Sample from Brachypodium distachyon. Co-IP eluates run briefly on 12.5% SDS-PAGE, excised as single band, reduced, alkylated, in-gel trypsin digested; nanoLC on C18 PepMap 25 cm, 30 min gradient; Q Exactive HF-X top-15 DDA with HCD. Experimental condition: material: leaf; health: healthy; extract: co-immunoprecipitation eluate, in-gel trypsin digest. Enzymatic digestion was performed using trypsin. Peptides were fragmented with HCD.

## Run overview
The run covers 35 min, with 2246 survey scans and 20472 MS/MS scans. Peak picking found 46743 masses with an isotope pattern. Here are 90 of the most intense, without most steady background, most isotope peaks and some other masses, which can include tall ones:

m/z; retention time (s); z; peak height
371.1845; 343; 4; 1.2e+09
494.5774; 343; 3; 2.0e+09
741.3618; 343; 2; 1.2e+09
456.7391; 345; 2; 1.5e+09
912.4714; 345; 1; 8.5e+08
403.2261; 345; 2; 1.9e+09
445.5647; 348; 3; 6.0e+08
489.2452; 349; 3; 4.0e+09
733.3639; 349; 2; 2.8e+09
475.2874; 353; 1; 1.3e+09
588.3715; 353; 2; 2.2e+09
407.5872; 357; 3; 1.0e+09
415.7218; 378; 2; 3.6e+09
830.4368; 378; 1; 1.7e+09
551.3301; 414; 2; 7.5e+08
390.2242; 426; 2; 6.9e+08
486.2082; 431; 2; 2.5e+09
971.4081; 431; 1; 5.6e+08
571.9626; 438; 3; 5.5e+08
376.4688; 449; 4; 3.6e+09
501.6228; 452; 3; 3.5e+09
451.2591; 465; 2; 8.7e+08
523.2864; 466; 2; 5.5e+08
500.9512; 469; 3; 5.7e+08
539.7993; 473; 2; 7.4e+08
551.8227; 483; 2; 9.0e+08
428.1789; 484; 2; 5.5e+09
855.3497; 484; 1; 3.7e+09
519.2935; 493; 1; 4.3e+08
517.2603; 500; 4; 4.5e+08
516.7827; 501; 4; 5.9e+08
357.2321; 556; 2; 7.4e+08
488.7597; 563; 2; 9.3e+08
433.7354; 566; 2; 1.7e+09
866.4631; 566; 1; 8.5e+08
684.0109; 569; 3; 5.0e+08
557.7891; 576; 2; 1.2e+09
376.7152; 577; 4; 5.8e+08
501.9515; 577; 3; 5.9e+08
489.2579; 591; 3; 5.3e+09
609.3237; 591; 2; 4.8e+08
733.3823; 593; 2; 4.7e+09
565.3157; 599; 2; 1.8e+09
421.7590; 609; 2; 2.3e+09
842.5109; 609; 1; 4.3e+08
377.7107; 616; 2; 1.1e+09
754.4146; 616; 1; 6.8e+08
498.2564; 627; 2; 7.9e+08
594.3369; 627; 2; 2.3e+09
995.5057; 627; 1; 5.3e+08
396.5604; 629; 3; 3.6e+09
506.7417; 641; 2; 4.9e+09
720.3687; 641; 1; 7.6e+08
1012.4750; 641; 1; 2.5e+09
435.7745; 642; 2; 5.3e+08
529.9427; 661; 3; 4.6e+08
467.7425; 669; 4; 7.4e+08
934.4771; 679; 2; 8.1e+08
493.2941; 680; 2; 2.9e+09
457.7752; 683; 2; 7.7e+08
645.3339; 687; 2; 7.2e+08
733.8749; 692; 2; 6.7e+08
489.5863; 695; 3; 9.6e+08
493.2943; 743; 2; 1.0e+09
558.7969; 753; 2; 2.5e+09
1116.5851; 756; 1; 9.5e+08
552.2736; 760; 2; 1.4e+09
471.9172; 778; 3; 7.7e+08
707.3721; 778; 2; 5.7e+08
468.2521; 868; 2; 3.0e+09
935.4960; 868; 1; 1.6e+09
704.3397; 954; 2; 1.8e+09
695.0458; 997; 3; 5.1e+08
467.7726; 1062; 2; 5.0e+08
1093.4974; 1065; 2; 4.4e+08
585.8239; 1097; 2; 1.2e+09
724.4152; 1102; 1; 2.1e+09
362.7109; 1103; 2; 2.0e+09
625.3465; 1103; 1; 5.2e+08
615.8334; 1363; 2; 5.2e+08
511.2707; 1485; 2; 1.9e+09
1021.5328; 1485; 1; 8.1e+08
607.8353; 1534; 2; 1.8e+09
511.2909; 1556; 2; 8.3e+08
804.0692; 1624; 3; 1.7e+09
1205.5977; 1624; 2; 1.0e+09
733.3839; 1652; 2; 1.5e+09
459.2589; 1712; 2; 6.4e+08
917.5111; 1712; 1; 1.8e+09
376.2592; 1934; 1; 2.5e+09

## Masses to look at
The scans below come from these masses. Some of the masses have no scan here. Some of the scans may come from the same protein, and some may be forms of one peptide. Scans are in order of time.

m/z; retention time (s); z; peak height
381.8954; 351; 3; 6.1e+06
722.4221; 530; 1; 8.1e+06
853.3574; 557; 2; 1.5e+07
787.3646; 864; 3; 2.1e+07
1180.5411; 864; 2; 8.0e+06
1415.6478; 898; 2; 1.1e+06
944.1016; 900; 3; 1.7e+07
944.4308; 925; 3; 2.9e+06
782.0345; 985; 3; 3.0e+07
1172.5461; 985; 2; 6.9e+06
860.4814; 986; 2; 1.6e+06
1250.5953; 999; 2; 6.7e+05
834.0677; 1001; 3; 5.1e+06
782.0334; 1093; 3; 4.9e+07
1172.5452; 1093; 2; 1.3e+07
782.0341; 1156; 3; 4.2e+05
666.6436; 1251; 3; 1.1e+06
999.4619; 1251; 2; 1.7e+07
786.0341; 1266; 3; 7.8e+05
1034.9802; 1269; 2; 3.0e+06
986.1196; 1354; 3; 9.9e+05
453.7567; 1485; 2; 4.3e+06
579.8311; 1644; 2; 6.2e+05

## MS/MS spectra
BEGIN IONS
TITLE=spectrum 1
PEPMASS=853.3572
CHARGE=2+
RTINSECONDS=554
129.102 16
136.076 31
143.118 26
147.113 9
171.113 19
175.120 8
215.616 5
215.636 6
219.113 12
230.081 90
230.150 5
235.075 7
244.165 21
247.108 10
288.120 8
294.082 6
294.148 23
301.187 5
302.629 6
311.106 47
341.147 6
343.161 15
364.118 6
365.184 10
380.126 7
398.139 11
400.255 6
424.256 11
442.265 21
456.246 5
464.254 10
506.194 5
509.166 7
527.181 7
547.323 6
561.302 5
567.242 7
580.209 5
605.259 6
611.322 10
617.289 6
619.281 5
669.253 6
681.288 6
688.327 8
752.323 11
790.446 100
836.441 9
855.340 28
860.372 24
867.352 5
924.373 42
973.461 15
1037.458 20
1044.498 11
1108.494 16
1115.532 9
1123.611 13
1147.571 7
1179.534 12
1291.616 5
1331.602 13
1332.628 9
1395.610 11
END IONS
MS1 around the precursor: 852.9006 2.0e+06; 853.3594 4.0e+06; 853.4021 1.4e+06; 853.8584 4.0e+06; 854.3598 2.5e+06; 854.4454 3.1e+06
Peak labels:
  129.10 y1-18
  136.08 Y immonium
  147.11 y1
  230.15 y2-64
  247.11 b2-64
  288.12 internal SEA
  294.15 y2
  301.19 y3-64
  311.11 b2
  364.12 internal M(ox)SE
  365.18 y3
  380.13 b3-18
  398.14 b3
  509.17 b4-18
  527.18 b4
  567.24 y5
  580.21 b5-18
  605.26 b6-64
  617.29 y6-64
  669.25 b6
  681.29 y6
  688.33 y7-64
  752.32 y7
  860.37 y9-64
  867.35 y8
  924.37 y9
  973.46 y10-64
  1037.46 y10
  1044.50 y11-64
  1108.49 y11
  1115.53 y12-64
  1179.53 y12
  1331.60 y14-64
  1395.61 y14
Potential peptides: {"YM(ox)SEAALGDANSDAM(ox)K": "secure, 99%"}

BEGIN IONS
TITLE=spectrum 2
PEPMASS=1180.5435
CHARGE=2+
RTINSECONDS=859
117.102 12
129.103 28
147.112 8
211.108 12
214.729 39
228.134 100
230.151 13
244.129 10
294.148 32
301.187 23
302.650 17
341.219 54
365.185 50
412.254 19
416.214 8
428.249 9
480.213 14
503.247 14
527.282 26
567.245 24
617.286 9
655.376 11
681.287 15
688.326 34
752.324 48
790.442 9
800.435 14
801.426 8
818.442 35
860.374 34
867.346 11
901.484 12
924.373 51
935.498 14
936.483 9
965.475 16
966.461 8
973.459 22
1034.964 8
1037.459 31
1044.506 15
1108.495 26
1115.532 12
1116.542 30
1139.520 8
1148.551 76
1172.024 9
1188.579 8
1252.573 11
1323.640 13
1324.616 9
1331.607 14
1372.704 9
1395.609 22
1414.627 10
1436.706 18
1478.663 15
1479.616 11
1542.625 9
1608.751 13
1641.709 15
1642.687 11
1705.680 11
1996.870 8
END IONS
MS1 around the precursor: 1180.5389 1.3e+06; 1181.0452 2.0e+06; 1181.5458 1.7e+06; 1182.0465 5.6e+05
Relative to scan 1, this peptide measures about 654.37 Da heavier. Recurring here: that scan's y5, y6, y7, y8, y9, y10, y11 and y14. Moved by the same mass: that scan's b2 to 965.48 (b8 here), b6 to 1323.64 (b12 here).
Peak labels:
  129.10 y1-18
  147.11 y1
  211.11 b2-17
  228.13 b2
  230.15 y2-64
  244.13 internal DK
  294.15 y2
  301.19 y3-64
  341.22 b3
  365.19 y3
  412.25 b4
  416.21 y4-64
  428.25 internal LADK
  480.21 y4
  503.25 y5-64
  527.28 b5
  567.25 y5
  617.29 y6-64
  655.38 b6
  681.29 y6
  688.33 y7-64
  752.32 y7
  790.44 a7
  800.44 b7-18
  818.44 b7
  860.37 y9-64
  867.35 y8
  924.37 y9
  965.48 b8
  973.46 y10-64
  1037.46 y10
  1108.50 y11
  1115.53 y12-64
  1172.02 parent-17(2+)
  1252.57 b11
  1323.64 b12
  1331.61 y14-64
  1372.70 b13-64
  1395.61 y14
  1436.71 b13
  1542.63 y15
  1608.75 b15
  1641.71 y16-64
Potential peptides: {"VQLADKYM(ox)SEAALGDANSDAM(ox)K": "secure, 99%"}

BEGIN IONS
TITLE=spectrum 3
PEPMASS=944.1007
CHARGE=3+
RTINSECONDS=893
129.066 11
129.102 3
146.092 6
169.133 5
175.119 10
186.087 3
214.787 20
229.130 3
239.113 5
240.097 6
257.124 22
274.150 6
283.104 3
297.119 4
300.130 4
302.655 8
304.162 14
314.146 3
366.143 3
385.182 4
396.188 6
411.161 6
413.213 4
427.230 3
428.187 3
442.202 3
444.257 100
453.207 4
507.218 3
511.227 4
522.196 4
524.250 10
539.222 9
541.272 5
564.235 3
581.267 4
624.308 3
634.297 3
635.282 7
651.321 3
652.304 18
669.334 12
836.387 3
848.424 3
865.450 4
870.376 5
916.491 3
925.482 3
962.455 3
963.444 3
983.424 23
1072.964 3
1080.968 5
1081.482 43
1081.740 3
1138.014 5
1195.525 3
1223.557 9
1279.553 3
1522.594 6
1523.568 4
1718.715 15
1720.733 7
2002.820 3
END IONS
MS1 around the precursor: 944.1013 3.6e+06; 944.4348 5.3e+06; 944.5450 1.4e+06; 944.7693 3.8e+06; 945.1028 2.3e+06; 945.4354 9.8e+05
Peak labels:
  129.07 b2
  175.12 y1
  186.09 internal QG
  229.13 a3
  239.11 b3-18
  240.10 b3-17
  257.12 b3
  300.13 internal QGN
  314.15 internal QQG
  385.18 b4
  413.21 internal QGNL
  427.23 y4-17
  428.19 internal QQGN
  442.20 b5
  444.26 y4
  539.22 b6-17
  541.27 y5-18
  651.32 b7-18
  652.30 b7-17
  669.33 b7
  836.39 y7
  848.42 b9-17
  865.45 b9
  870.38 y15(2+)
  983.42 y17(2+)
  1072.96 y19-17(2+)
  1081.48 y19(2+)
  1138.01 y20(2+)
  1223.56 y22(2+)
Potential peptides: {"GAQQGNLPVPEGC(cam)TDRNAENYDPTAR": "probable, 90%"}

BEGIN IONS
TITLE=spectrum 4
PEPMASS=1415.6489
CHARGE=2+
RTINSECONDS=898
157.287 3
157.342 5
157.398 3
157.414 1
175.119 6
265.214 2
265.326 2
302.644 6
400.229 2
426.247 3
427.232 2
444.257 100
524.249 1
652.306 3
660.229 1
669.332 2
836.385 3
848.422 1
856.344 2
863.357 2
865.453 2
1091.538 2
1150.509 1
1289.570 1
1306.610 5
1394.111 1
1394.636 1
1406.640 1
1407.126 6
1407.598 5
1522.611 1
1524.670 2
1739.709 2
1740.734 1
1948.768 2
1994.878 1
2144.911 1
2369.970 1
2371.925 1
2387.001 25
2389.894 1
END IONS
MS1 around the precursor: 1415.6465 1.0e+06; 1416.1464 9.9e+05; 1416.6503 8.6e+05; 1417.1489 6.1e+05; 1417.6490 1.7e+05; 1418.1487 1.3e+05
Same neutral mass as scan 3, at another charge and at about the same time. Shared peaks include scan 3's b7, b9, y1, y4 and y7.
Peak labels:
  175.12 y1
  426.25 y4-18
  427.23 y4-17
  444.26 y4
  652.31 b7-17
  660.23 internal PEGC(cam)TD
  669.33 b7
  836.39 y7
  848.42 b9-17
  865.45 b9
  1091.54 b11
  1150.51 y10
  1289.57 y11-17
  1306.61 y11
  1406.64 parent-18(2+)
  1407.13 parent-17(2+)
  1524.67 b15
  1739.71 y15
  1994.88 b19
  2144.91 y19-17
  2369.97 b22-17
  2387.00 b22
Potential peptides: {"GAQQGNLPVPEGC(cam)TDRNAENYDPTAR": "probable, 90%"}

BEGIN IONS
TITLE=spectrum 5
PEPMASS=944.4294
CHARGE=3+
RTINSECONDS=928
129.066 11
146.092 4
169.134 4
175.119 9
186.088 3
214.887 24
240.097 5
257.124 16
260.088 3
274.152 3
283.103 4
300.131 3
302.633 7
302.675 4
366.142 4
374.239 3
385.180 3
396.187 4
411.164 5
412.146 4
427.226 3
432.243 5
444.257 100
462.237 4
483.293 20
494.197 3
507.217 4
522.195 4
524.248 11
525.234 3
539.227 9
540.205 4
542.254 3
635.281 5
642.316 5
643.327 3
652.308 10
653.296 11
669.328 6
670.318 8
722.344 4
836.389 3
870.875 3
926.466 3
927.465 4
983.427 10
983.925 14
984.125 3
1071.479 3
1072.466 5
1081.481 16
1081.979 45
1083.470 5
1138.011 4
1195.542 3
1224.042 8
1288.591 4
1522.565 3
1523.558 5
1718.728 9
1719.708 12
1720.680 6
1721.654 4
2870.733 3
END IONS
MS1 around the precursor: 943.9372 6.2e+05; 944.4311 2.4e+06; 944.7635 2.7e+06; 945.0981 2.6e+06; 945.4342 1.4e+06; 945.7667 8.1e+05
Against scan 4, this peptide measures about 0.98 Da heavier. The peaks in common include scan 4's y1, y4 and y7. Shifted by that mass: that scan's b7 to 670.32.
Peak labels:
  129.07 b2
  175.12 y1
  186.09 internal QG
  240.10 b3-17
  257.12 b3
  385.18 b4
  427.23 y4-17
  444.26 y4
  539.23 b6-18
  540.21 b6-17
  542.25 y5-17
  642.32 a7
  652.31 b7-18
  653.30 b7-17
  670.32 b7
  722.34 y6
  836.39 y7
  983.43 y17(2+)
  983.93 y17(2+)+i
  1072.47 y19-18(2+)
  1081.48 y19(2+)
  1138.01 y20(2+)
  1195.54 y21(2+)
  1224.04 y22(2+)
  1288.59 y11-18
Potential peptides: {"GAQQGN(deam)LPVPEGC(cam)TDRNAENYDPTAR": "favoured, 75%", "GAQQGNLPVPEGC(cam)TDRN(deam)AENYDPTAR": "outside chance, 15%"}
The site of the modification is ambiguous.

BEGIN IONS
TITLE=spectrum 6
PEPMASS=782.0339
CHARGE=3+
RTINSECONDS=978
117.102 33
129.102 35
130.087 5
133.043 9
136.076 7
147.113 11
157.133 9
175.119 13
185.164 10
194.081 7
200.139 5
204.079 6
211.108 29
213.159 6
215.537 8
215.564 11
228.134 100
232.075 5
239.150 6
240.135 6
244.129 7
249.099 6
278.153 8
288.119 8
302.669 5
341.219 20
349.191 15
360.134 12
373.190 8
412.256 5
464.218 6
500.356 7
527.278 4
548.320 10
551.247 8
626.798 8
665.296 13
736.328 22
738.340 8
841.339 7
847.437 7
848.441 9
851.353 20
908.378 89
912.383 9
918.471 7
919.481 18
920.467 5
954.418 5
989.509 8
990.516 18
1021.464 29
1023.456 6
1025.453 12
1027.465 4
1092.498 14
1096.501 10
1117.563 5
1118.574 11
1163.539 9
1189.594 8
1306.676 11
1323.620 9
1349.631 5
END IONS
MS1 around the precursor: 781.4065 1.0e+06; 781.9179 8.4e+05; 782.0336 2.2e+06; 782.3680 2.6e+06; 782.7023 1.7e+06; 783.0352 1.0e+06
Compared with scan 2, the neutral mass is about 15.99 Da lighter. The peaks in common include scan 2's b2, b3, b4, b5, b12 and y1. Shifted by that mass: that scan's y2 to 278.15, y3 to 349.19, y4 to 464.22, y5 to 551.25, y6 to 665.30.
Peak labels:
  129.10 y1-18
  130.09 y1-17
  136.08 Y immonium
  147.11 y1
  200.14 a2
  211.11 b2-17
  228.13 b2
  244.13 internal DK
  278.15 y2
  288.12 internal SEA
  341.22 b3
  349.19 y3
  412.26 b4
  464.22 y4
  527.28 b5
  551.25 y5
  626.80 b11(2+)
  665.30 y6
  736.33 y7
  851.35 y8
  908.38 y9
  1021.46 y10
  1025.45 b20-17(2+)
  1092.50 y11
  1163.54 y12
  1323.62 b12
Potential peptides: {"VQLADKYM(ox)SEAALGDANSDAMK": "secure, 99%"}

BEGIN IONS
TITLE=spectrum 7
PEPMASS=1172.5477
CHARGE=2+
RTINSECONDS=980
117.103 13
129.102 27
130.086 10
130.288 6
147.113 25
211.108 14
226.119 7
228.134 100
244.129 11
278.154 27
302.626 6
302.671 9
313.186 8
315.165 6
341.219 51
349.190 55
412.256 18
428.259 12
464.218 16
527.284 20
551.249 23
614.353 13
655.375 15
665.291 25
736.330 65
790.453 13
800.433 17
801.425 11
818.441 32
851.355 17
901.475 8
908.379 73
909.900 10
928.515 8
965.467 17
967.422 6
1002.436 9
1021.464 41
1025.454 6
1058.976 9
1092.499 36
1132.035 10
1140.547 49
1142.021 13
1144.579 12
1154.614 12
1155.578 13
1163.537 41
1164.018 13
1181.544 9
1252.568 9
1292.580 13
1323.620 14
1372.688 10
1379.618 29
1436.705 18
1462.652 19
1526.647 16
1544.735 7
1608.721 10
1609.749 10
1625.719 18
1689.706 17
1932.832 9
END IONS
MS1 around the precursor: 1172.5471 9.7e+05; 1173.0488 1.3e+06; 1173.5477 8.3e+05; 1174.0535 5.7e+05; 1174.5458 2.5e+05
Same neutral mass as scan 6, in a different charge state and at about the same time. Recurring here: scan 6's y5, y6, y7, y8, y9, y10, y11 and y12.
Peak labels:
  129.10 y1-18
  130.09 y1-17
  147.11 y1
  211.11 b2-17
  228.13 b2
  244.13 internal DK
  278.15 y2
  313.19 internal QLA
  315.17 internal ADK
  341.22 b3
  349.19 y3
  412.26 b4
  464.22 y4
  527.28 b5
  551.25 y5
  655.38 b6
  665.29 y6
  736.33 y7
  800.43 b7-18
  818.44 b7
  851.36 y8
  901.48 b8-64
  908.38 y9
  965.47 b8
  1002.44 y19(2+)
  1021.46 y10
  1025.45 b20-17(2+)
  1058.98 y20(2+)
  1092.50 y11
  1140.55 parent-64(2+)
  1163.54 y12
  1164.02 parent-17(2+)
  1181.54 b10
  1292.58 y13
  1323.62 b12
  1379.62 y14
  1436.71 b13
  1462.65 y15-64
  1526.65 y15
  1625.72 y16-64
  1689.71 y16
  1932.83 y18
Potential peptides: {"VQLADKYM(ox)SEAALGDANSDAMK": "secure, 99%"}

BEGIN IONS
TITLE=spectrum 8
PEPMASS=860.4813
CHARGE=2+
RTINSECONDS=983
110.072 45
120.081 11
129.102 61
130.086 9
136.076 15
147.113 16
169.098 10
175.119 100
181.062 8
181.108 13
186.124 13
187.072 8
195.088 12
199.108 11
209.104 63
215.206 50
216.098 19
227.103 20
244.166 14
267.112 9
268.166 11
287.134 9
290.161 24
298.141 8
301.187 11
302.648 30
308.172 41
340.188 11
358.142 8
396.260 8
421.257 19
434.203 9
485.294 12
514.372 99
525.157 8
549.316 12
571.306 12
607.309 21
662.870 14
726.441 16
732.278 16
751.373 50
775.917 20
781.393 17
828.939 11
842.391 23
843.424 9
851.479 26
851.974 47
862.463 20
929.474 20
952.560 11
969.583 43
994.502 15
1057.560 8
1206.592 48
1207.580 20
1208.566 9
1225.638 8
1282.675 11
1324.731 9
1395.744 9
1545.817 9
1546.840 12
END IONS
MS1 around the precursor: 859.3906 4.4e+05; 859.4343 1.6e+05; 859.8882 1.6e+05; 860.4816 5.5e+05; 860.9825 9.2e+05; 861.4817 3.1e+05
Peak labels:
  110.07 H immonium
  175.12 y1
  181.11 a2
  209.10 b2
  216.10 internal GAS
  290.16 b3-18
  308.17 b3
  421.26 b4
  485.29 y8(2+)
  514.37 y4
  549.32 b6
  726.44 y6
  751.37 b8
  851.48 parent-18(2+)
  851.97 parent-17(2+)
  952.56 y8-17
  969.58 y8
  994.50 b10
  1206.59 b12
  1225.64 y11-17
  1282.68 y12-17
  1395.74 y13-17
  1545.82 b15
Potential peptides: {"HAVLGASDSRPDLILR": "secure, 99%"}

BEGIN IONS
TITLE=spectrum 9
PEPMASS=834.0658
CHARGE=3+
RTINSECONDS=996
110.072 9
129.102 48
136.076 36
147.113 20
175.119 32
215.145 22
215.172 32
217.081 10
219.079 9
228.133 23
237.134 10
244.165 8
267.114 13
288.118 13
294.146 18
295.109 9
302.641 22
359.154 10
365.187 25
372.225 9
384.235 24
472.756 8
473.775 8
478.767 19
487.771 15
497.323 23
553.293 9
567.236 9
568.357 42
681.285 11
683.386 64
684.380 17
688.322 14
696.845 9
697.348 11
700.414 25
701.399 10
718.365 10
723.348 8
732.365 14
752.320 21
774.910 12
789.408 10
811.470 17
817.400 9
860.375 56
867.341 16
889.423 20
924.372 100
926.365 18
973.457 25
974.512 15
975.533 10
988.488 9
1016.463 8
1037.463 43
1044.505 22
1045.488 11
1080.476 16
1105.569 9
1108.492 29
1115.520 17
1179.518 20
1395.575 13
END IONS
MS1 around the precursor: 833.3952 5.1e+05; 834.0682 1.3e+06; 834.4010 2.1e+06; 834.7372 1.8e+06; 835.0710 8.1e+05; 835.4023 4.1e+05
Against scan 2, the neutral mass is about 140.10 Da heavier. The peaks in common include that scan's y3, y5, y6, y7, y8, y9, y10 and y11. Shifted by that mass: that scan's b8 to 1105.57 (b9 here).
Peak labels:
  129.10 y1-18
  136.08 Y immonium
  147.11 y1
  217.08 internal SE
  219.08 internal MS
  228.13 internal VQ
  267.11 internal YM-28
  288.12 internal SEA
  294.15 y2
  295.11 internal YM
  359.15 internal SEAA
  365.19 y3
  384.24 b3
  478.77 b8-18(2+)
  487.77 b8(2+)
  497.32 b4
  553.29 b9(2+)
  567.24 y5
  568.36 b5
  681.29 y6
  683.39 b6
  688.32 y7-64
  696.85 b12(2+)
  697.35 b12(2+)+i
  732.37 b13(2+)
  752.32 y7
  811.47 b7
  860.38 y9-64
  867.34 y8
  924.37 y9
  973.46 y10-64
  1037.46 y10
  1105.57 b9
  1108.49 y11
  1179.52 y12
Potential peptides: {"RVQLADKYMSEAALGDANSDAM(ox)K": "secure, 99%"}

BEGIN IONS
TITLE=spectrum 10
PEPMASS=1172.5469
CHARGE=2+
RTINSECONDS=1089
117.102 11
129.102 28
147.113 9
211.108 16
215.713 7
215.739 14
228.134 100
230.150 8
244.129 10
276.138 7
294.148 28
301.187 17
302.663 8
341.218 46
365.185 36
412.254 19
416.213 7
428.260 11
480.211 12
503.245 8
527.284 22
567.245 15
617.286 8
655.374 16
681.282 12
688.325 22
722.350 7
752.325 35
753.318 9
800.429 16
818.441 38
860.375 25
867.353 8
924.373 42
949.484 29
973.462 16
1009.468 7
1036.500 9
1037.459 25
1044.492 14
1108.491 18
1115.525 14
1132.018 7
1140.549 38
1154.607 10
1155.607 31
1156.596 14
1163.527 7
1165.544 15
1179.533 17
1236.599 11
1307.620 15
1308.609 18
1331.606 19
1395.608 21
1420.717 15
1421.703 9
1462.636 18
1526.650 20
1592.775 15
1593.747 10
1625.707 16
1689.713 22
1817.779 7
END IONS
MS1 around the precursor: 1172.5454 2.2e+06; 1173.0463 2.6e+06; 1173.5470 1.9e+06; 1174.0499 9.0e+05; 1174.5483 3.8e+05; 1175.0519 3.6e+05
The same neutral mass as scan 6, at another charge, but 2 min later. A modification may sit on another residue here, which would move the fragments between the two sites. Recurring here: scan 6's b2, b3, b4, b5 and y1.
Peak labels:
  129.10 y1-18
  147.11 y1
  211.11 b2-17
  228.13 b2
  230.15 y2-64
  244.13 internal DK
  276.14 y2-18
  294.15 y2
  301.19 y3-64
  341.22 b3
  365.19 y3
  412.25 b4
  416.21 y4-64
  480.21 y4
  503.25 y5-64
  527.28 b5
  567.25 y5
  617.29 y6-64
  655.37 b6
  681.28 y6
  688.33 y7-64
  752.33 y7
  800.43 b7-18
  818.44 b7
  860.38 y9-64
  867.35 y8
  924.37 y9
  949.48 b8
  973.46 y10-64
  1036.50 b9
  1037.46 y10
  1044.49 y11-64
  1108.49 y11
  1115.53 y12-64
  1140.55 parent-64(2+)
  1163.53 parent-18(2+)
  1165.54 b10
  1179.53 y12
  1236.60 b11
  1307.62 b12
  1331.61 y14-64
  1395.61 y14
  1420.72 b13
  1526.65 y15
  1592.78 b15
  1625.71 y16-64
  1689.71 y16
Potential peptides: {"VQLADKYMSEAALGDANSDAM(ox)K": "secure, 99%"}

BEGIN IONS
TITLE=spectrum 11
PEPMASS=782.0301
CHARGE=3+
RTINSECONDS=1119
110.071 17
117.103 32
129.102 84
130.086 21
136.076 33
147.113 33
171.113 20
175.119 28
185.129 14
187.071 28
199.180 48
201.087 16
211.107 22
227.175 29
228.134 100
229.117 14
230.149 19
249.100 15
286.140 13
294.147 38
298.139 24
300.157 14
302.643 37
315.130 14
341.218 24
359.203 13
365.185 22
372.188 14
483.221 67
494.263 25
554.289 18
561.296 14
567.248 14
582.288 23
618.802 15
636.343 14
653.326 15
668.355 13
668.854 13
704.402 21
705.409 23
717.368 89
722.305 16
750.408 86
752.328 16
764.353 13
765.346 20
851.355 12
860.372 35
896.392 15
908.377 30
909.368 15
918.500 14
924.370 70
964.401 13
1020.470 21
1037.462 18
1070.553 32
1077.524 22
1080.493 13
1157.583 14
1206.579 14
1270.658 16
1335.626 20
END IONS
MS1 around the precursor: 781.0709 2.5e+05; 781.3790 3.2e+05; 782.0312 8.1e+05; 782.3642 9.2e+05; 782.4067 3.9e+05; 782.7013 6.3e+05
Same neutral mass as scan 10, in a different charge state and at about the same time. Recurring here: that scan's b3, y1, y2, y3, y5, y7, y9 and y10.
Peak labels:
  129.10 y1-18
  130.09 y1-17
  136.08 Y immonium
  147.11 y1
  211.11 b2-17
  228.13 b2
  230.15 y2-64
  286.14 internal LGD
  294.15 y2
  300.16 internal LAD
  341.22 b3
  365.19 y3
  567.25 y5
  618.80 b11(2+)
  752.33 y7
  860.37 y9-64
  924.37 y9
  1037.46 y10
Potential peptides: {"VQLADKYMSEAALGDANSDAM(ox)K": "probable, 90%"}

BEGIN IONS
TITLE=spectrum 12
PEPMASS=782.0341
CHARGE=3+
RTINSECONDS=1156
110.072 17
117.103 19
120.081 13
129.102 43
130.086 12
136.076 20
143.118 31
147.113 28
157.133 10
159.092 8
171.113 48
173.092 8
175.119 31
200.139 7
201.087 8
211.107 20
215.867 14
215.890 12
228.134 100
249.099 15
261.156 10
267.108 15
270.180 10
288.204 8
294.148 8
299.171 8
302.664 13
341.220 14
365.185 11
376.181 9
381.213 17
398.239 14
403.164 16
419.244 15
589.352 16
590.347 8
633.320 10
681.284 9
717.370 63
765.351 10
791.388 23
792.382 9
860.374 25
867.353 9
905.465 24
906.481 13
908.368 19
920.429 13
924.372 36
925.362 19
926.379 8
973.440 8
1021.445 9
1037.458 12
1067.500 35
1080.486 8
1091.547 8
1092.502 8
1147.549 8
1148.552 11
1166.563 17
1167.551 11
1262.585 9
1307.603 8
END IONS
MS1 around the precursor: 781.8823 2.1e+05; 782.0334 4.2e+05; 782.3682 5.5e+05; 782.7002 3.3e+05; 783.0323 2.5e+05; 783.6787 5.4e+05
Same neutral mass as scan 7, at another charge, but 3 min later. A modification may sit on another residue here, which would move the fragments between the two sites. The peaks in common include that scan's b2, b3 and y1.
Peak labels:
  129.10 y1-18
  130.09 y1-17
  136.08 Y immonium
  147.11 y1
  200.14 a2
  211.11 b2-17
  228.13 b2
  294.15 y2
  341.22 b3
  365.19 y3
  681.28 y6
  860.37 y9-64
  867.35 y8
  924.37 y9
  1037.46 y10
  1147.55 b10-18
  1148.55 b10-18+i
Potential peptides: {"VQLADKYMSEAALGDANSDAM(ox)K": "probable, 90%"}

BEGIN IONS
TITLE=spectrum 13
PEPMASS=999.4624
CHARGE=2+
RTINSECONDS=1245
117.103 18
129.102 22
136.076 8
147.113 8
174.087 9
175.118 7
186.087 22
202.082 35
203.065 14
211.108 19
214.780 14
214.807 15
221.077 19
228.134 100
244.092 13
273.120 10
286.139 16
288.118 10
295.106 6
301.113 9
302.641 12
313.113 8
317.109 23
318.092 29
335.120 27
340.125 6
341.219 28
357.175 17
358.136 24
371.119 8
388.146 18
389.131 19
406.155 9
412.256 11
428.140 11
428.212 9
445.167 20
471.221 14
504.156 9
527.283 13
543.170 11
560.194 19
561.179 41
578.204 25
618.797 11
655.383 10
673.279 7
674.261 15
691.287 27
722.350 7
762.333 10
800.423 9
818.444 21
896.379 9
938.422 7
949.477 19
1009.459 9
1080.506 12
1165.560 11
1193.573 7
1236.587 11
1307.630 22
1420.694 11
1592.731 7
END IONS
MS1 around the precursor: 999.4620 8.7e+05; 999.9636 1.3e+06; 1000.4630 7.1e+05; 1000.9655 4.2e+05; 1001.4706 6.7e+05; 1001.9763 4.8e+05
Against scan 11, this peptide measures about 346.16 Da lighter. Recurring here: that scan's b2, b3 and b11(2+). Shifted by that mass: that scan's y9 to 578.20 (y6 here), y10 to 691.29 (y7 here).
Peak labels:
  136.08 Y immonium
  174.09 internal NS-28
  186.09 internal AN
  202.08 internal NS
  203.07 y2-18
  211.11 b2-17
  221.08 y2
  228.13 b2
  244.09 internal GDA
  273.12 internal ANS
  286.14 internal LGD
  288.12 internal SEA
  301.11 internal DAN
  317.11 y3-18
  318.09 y3-17
  335.12 y3
  341.22 b3
  357.18 internal ALGD
  358.14 internal GDAN
  388.15 y4-18
  389.13 y4-17
  406.16 y4
  412.26 b4
  428.21 internal QLAD
  504.16 y5-17
  527.28 b5
  560.19 y6-18
  561.18 y6-17
  578.20 y6
  618.80 b11(2+)
  655.38 b6
  673.28 y7-18
  674.26 y7-17
  691.29 y7
  762.33 y8
  800.42 b7-18
  818.44 b7
  949.48 b8
  1165.56 b10
  1236.59 b11
  1307.63 b12
  1420.69 b13
Potential peptides: {"VQLADKYMSEAALGDANSD": "secure, 99%"}

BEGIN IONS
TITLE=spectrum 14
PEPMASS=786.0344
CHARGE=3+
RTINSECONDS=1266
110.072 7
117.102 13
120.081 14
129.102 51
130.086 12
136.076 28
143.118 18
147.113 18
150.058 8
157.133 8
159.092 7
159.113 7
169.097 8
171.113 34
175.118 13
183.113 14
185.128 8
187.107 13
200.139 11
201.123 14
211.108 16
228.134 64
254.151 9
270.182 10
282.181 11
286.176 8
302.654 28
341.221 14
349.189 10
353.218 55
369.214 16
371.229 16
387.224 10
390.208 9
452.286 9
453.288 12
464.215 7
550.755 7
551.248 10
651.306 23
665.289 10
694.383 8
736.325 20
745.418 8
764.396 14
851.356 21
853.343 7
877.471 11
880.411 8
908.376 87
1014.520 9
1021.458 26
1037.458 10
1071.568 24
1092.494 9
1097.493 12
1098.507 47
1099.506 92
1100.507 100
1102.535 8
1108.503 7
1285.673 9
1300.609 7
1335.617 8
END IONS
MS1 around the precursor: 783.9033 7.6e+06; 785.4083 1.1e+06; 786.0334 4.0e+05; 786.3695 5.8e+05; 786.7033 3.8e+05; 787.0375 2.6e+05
Relative to scan 2, the neutral mass is about 3.99 Da lighter. The peaks in common include scan 2's b2, b3 and y1.
Peak labels:
  129.10 y1-18
  130.09 y1-17
  136.08 Y immonium
  147.11 y1
  200.14 a2
  211.11 b2-17
  228.13 b2
  341.22 b3
  349.19 y3
  464.22 y4
  551.25 y5
  665.29 y6
  736.33 y7
  851.36 y8
  908.38 y9
  1021.46 y10
  1092.49 y11
  1335.62 b12
Potential peptides: {"VQLADKYMS(fo)EAALGDANSDAMK": "uncertain, 50%", "VQLADK(fo)YMSEAALGDANSDAMK": "outside chance, 30%"}
The site of the modification is ambiguous.

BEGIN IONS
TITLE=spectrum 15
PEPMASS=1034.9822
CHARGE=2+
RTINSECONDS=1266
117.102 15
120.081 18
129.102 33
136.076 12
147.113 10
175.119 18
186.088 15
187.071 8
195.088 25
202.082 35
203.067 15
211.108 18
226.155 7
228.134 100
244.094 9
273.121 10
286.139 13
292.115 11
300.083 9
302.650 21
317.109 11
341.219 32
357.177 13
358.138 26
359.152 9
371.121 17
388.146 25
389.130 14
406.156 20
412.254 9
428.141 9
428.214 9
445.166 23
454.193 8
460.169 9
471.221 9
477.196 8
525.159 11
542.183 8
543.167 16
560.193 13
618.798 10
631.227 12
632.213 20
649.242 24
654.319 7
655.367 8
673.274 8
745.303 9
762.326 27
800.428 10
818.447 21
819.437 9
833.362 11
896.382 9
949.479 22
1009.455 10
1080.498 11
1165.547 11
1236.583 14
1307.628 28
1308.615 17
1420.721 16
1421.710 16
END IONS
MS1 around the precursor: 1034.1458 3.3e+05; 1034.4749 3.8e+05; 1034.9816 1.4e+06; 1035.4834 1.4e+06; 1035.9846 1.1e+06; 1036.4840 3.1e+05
Compared with scan 13, this peptide measures about 71.04 Da heavier. Recurring here: scan 13's b4, b7, b8, b10, b11, b11(2+), b12 and b13. Moved by the same mass: scan 13's y2 to 292.12 (y3 here), y3 to 406.16 (y4 here), y4 to 477.20 (y5 here), y6 to 649.24 (y7 here), y7 to 762.33 (y8 here).
Peak labels:
  136.08 Y immonium
  186.09 internal AN
  187.07 y2-18
  202.08 internal NS
  203.07 internal SD
  211.11 b2-17
  228.13 b2
  244.09 internal GDA
  273.12 internal ANS
  286.14 internal LGD
  292.12 y3
  317.11 internal NSD
  341.22 b3
  357.18 internal ALGD
  358.14 internal GDAN
  388.15 y4-18
  389.13 y4-17
  406.16 y4
  412.25 b4
  428.21 internal QLAD
  460.17 y5-17
  477.20 y5
  618.80 b11(2+)
  631.23 y7-18
  632.21 y7-17
  649.24 y7
  654.32 b12(2+)
  745.30 y8-17
  762.33 y8
  800.43 b7-18
  818.45 b7
  833.36 y9
  949.48 b8
  1165.55 b10
  1236.58 b11
  1307.63 b12
  1420.72 b13
Potential peptides: {"VQLADKYMSEAALGDANSDA": "secure, 99%"}

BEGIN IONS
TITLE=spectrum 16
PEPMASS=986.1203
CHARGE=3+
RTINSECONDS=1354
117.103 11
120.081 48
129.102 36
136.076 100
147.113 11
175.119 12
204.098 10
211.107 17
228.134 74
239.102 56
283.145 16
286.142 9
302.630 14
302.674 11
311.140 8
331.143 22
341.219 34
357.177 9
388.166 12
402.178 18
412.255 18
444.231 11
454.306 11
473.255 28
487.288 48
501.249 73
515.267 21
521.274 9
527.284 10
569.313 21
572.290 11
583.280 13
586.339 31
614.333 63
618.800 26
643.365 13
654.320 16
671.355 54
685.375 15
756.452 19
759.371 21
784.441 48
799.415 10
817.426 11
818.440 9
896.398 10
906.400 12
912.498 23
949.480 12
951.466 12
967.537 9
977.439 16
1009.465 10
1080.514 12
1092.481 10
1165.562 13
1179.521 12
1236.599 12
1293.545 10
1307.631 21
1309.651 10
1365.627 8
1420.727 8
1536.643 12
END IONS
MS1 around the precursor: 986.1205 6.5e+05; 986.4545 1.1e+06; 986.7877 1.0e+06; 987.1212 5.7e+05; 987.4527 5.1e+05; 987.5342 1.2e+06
Against scan 2, the neutral mass is about 596.27 Da heavier. Recurring here: scan 2's b2, b3, b4, b5 and b7.
Peak labels:
  120.08 F immonium
  136.08 Y immonium
  211.11 b2-17
  228.13 b2
  239.10 y2
  283.15 internal FY-28
  286.14 internal LGD
  311.14 internal FY
  341.22 b3
  357.18 internal ALGD
  412.26 b4
  527.28 b5
  583.28 b10(2+)
  618.80 b11(2+)
  654.32 b12(2+)
  759.37 y7
  818.44 b7
  896.40 y18(2+)
  906.40 y8
  949.48 b8
  977.44 y9
  1092.48 y10
  1165.56 b10
  1236.60 b11
  1293.55 y12
  1307.63 b12
  1420.73 b13
  1536.64 y15
Potential peptides: {"VQLADKYMSEAALGDANSDAM(ox)KTGSFYG": "secure, 99%"}

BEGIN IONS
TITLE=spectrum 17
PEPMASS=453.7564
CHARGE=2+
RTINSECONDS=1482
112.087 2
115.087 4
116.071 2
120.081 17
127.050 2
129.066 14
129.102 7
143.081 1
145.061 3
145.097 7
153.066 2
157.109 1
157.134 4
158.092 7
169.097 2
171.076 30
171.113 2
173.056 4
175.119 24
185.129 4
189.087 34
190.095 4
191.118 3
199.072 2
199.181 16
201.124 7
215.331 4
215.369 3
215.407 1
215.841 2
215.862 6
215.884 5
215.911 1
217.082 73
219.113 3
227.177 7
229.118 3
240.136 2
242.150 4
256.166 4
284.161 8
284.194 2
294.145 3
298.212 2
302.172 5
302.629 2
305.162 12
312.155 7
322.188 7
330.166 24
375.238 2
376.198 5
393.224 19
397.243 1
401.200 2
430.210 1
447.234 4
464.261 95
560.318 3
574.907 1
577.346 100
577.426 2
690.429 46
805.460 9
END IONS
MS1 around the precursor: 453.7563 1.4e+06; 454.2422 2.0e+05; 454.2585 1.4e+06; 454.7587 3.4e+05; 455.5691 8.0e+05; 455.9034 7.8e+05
Peak labels:
  112.09 R-17 immonium
  115.09 internal AA-28
  120.08 F immonium
  143.08 internal AA
  157.11 y1-18
  157.13 internal LA-28
  158.09 y1-17
  175.12 y1
  185.13 internal LA
  189.09 a2
  199.07 b2-18
  217.08 b2
  256.17 internal LAA
  302.17 a3
  305.16 y2-17
  312.16 b3-18
  322.19 y2
  330.17 b3
  401.20 b4
  560.32 y5-17
  577.35 y5
  690.43 y6
Potential peptides: {"SELAAIFR": "favoured, 65%", "SELAIAFR": "outside chance, 10%"}
The peaks leave doubt about the order of one residue pair.

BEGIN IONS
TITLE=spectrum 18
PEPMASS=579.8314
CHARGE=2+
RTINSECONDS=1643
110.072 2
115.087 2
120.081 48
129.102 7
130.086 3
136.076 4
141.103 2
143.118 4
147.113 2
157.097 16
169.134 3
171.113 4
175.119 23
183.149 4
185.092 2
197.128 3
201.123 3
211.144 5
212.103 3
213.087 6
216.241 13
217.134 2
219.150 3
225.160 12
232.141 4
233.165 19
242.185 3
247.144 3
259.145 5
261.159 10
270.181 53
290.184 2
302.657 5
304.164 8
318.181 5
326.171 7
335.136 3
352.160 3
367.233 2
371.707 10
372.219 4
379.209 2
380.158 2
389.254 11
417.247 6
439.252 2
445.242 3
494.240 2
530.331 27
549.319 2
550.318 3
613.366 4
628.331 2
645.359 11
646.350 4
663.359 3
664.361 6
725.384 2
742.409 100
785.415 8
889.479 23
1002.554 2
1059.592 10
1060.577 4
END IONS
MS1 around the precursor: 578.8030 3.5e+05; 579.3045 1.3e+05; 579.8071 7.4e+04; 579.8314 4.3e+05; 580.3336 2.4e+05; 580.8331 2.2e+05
Peak labels:
  120.08 F immonium
  129.10 a2
  143.12 internal GL-28
  157.10 b2
  171.11 internal GL
  175.12 y1
  185.09 internal PD-28
  213.09 internal PD
  233.17 internal LF-28
  242.19 a3
  261.16 internal LF
  270.18 b3
  304.16 y2
  318.18 internal GLF
  326.17 internal PDI
  371.71 y6(2+)
  389.25 a4
  417.25 b4
  439.25 internal PDII
  445.24 y7(2+)
  530.33 y4
  628.33 y5-17
  645.36 y5
  725.38 y6-17
  742.41 b7
  889.48 y7
  1002.55 y8
  1059.59 y9
Potential peptides: {"VGLFPDIIER": "secure, 99%"}

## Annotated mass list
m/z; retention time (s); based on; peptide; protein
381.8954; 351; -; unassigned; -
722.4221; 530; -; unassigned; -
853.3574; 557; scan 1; YM(ox)SEAALGDANSDAM(ox)K; Ribulose bisphosphate carboxylase/oxygenase activase, chloroplastic (I1IJ15)
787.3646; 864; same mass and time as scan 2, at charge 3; VQLADKYM(ox)SEAALGDANSDAM(ox)K; Ribulose bisphosphate carboxylase/oxygenase activase, chloroplastic (I1IJ15)
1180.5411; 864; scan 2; VQLADKYM(ox)SEAALGDANSDAM(ox)K; Ribulose bisphosphate carboxylase/oxygenase activase, chloroplastic (I1IJ15)
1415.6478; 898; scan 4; GAQQGNLPVPEGC(cam)TDRNAENYDPTAR; Ribulose bisphosphate carboxylase/oxygenase activase, chloroplastic (I1IJ15)
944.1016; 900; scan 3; GAQQGNLPVPEGC(cam)TDRNAENYDPTAR; Ribulose bisphosphate carboxylase/oxygenase activase, chloroplastic (I1IJ15)
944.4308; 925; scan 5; GAQQGN(deam)LPVPEGC(cam)TDRNAENYDPTAR (site uncertain); Ribulose bisphosphate carboxylase/oxygenase activase, chloroplastic (I1IJ15)
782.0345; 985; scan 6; VQLADKYM(ox)SEAALGDANSDAMK; Ribulose bisphosphate carboxylase/oxygenase activase, chloroplastic (I1IJ15)
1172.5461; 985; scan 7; VQLADKYM(ox)SEAALGDANSDAMK; Ribulose bisphosphate carboxylase/oxygenase activase, chloroplastic (I1IJ15)
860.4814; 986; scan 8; HAVLGASDSRPDLILR; Histone-binding protein RBBP4-like N-terminal domain-containing protein (I1HQV4)
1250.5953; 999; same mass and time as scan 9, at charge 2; RVQLADKYMSEAALGDANSDAM(ox)K; Ribulose bisphosphate carboxylase/oxygenase activase, chloroplastic (I1IJ15)
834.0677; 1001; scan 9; RVQLADKYMSEAALGDANSDAM(ox)K; Ribulose bisphosphate carboxylase/oxygenase activase, chloroplastic (I1IJ15)
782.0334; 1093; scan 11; VQLADKYMSEAALGDANSDAM(ox)K; Ribulose bisphosphate carboxylase/oxygenase activase, chloroplastic (I1IJ15)
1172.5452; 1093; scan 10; VQLADKYMSEAALGDANSDAM(ox)K; Ribulose bisphosphate carboxylase/oxygenase activase, chloroplastic (I1IJ15)
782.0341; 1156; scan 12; VQLADKYMSEAALGDANSDAM(ox)K; Ribulose bisphosphate carboxylase/oxygenase activase, chloroplastic (I1IJ15)
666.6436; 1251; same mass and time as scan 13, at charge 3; VQLADKYMSEAALGDANSD; Ribulose bisphosphate carboxylase/oxygenase activase, chloroplastic (I1IJ15)
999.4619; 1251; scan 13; VQLADKYMSEAALGDANSD; Ribulose bisphosphate carboxylase/oxygenase activase, chloroplastic (I1IJ15)
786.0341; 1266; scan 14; VQLADKYMS(fo)EAALGDANSDAMK (uncertain); Ribulose bisphosphate carboxylase/oxygenase activase, chloroplastic (I1IJ15), if the peptide is right
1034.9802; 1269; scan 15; VQLADKYMSEAALGDANSDA; Ribulose bisphosphate carboxylase/oxygenase activase, chloroplastic (I1IJ15)
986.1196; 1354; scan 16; VQLADKYMSEAALGDANSDAM(ox)KTGSFYG; Ribulose bisphosphate carboxylase/oxygenase activase, chloroplastic (I1IJ15)
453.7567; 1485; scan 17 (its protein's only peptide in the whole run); SELAAIFR (uncertain); Leucine-rich repeat-containing N-terminal plant-type domain-containing protein (A0A0Q3GUI7), if the peptide is right (rests on one peptide)
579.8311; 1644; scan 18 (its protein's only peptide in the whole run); VGLFPDIIER; Uncharacterized protein (A0A0Q3HMD9) (rests on one peptide)

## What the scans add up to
- Scans 1, 2, 3, 4, 5, 6, 7, 9, 10, 11, 12, 13, 15 and 16: 7 peptides of Ribulose bisphosphate carboxylase/oxygenase activase, chloroplastic (LOC100836073, I1IJ15). These scans cover residues 400-428 and 430-455 of its 465 residues. Scan 14 may belong here too.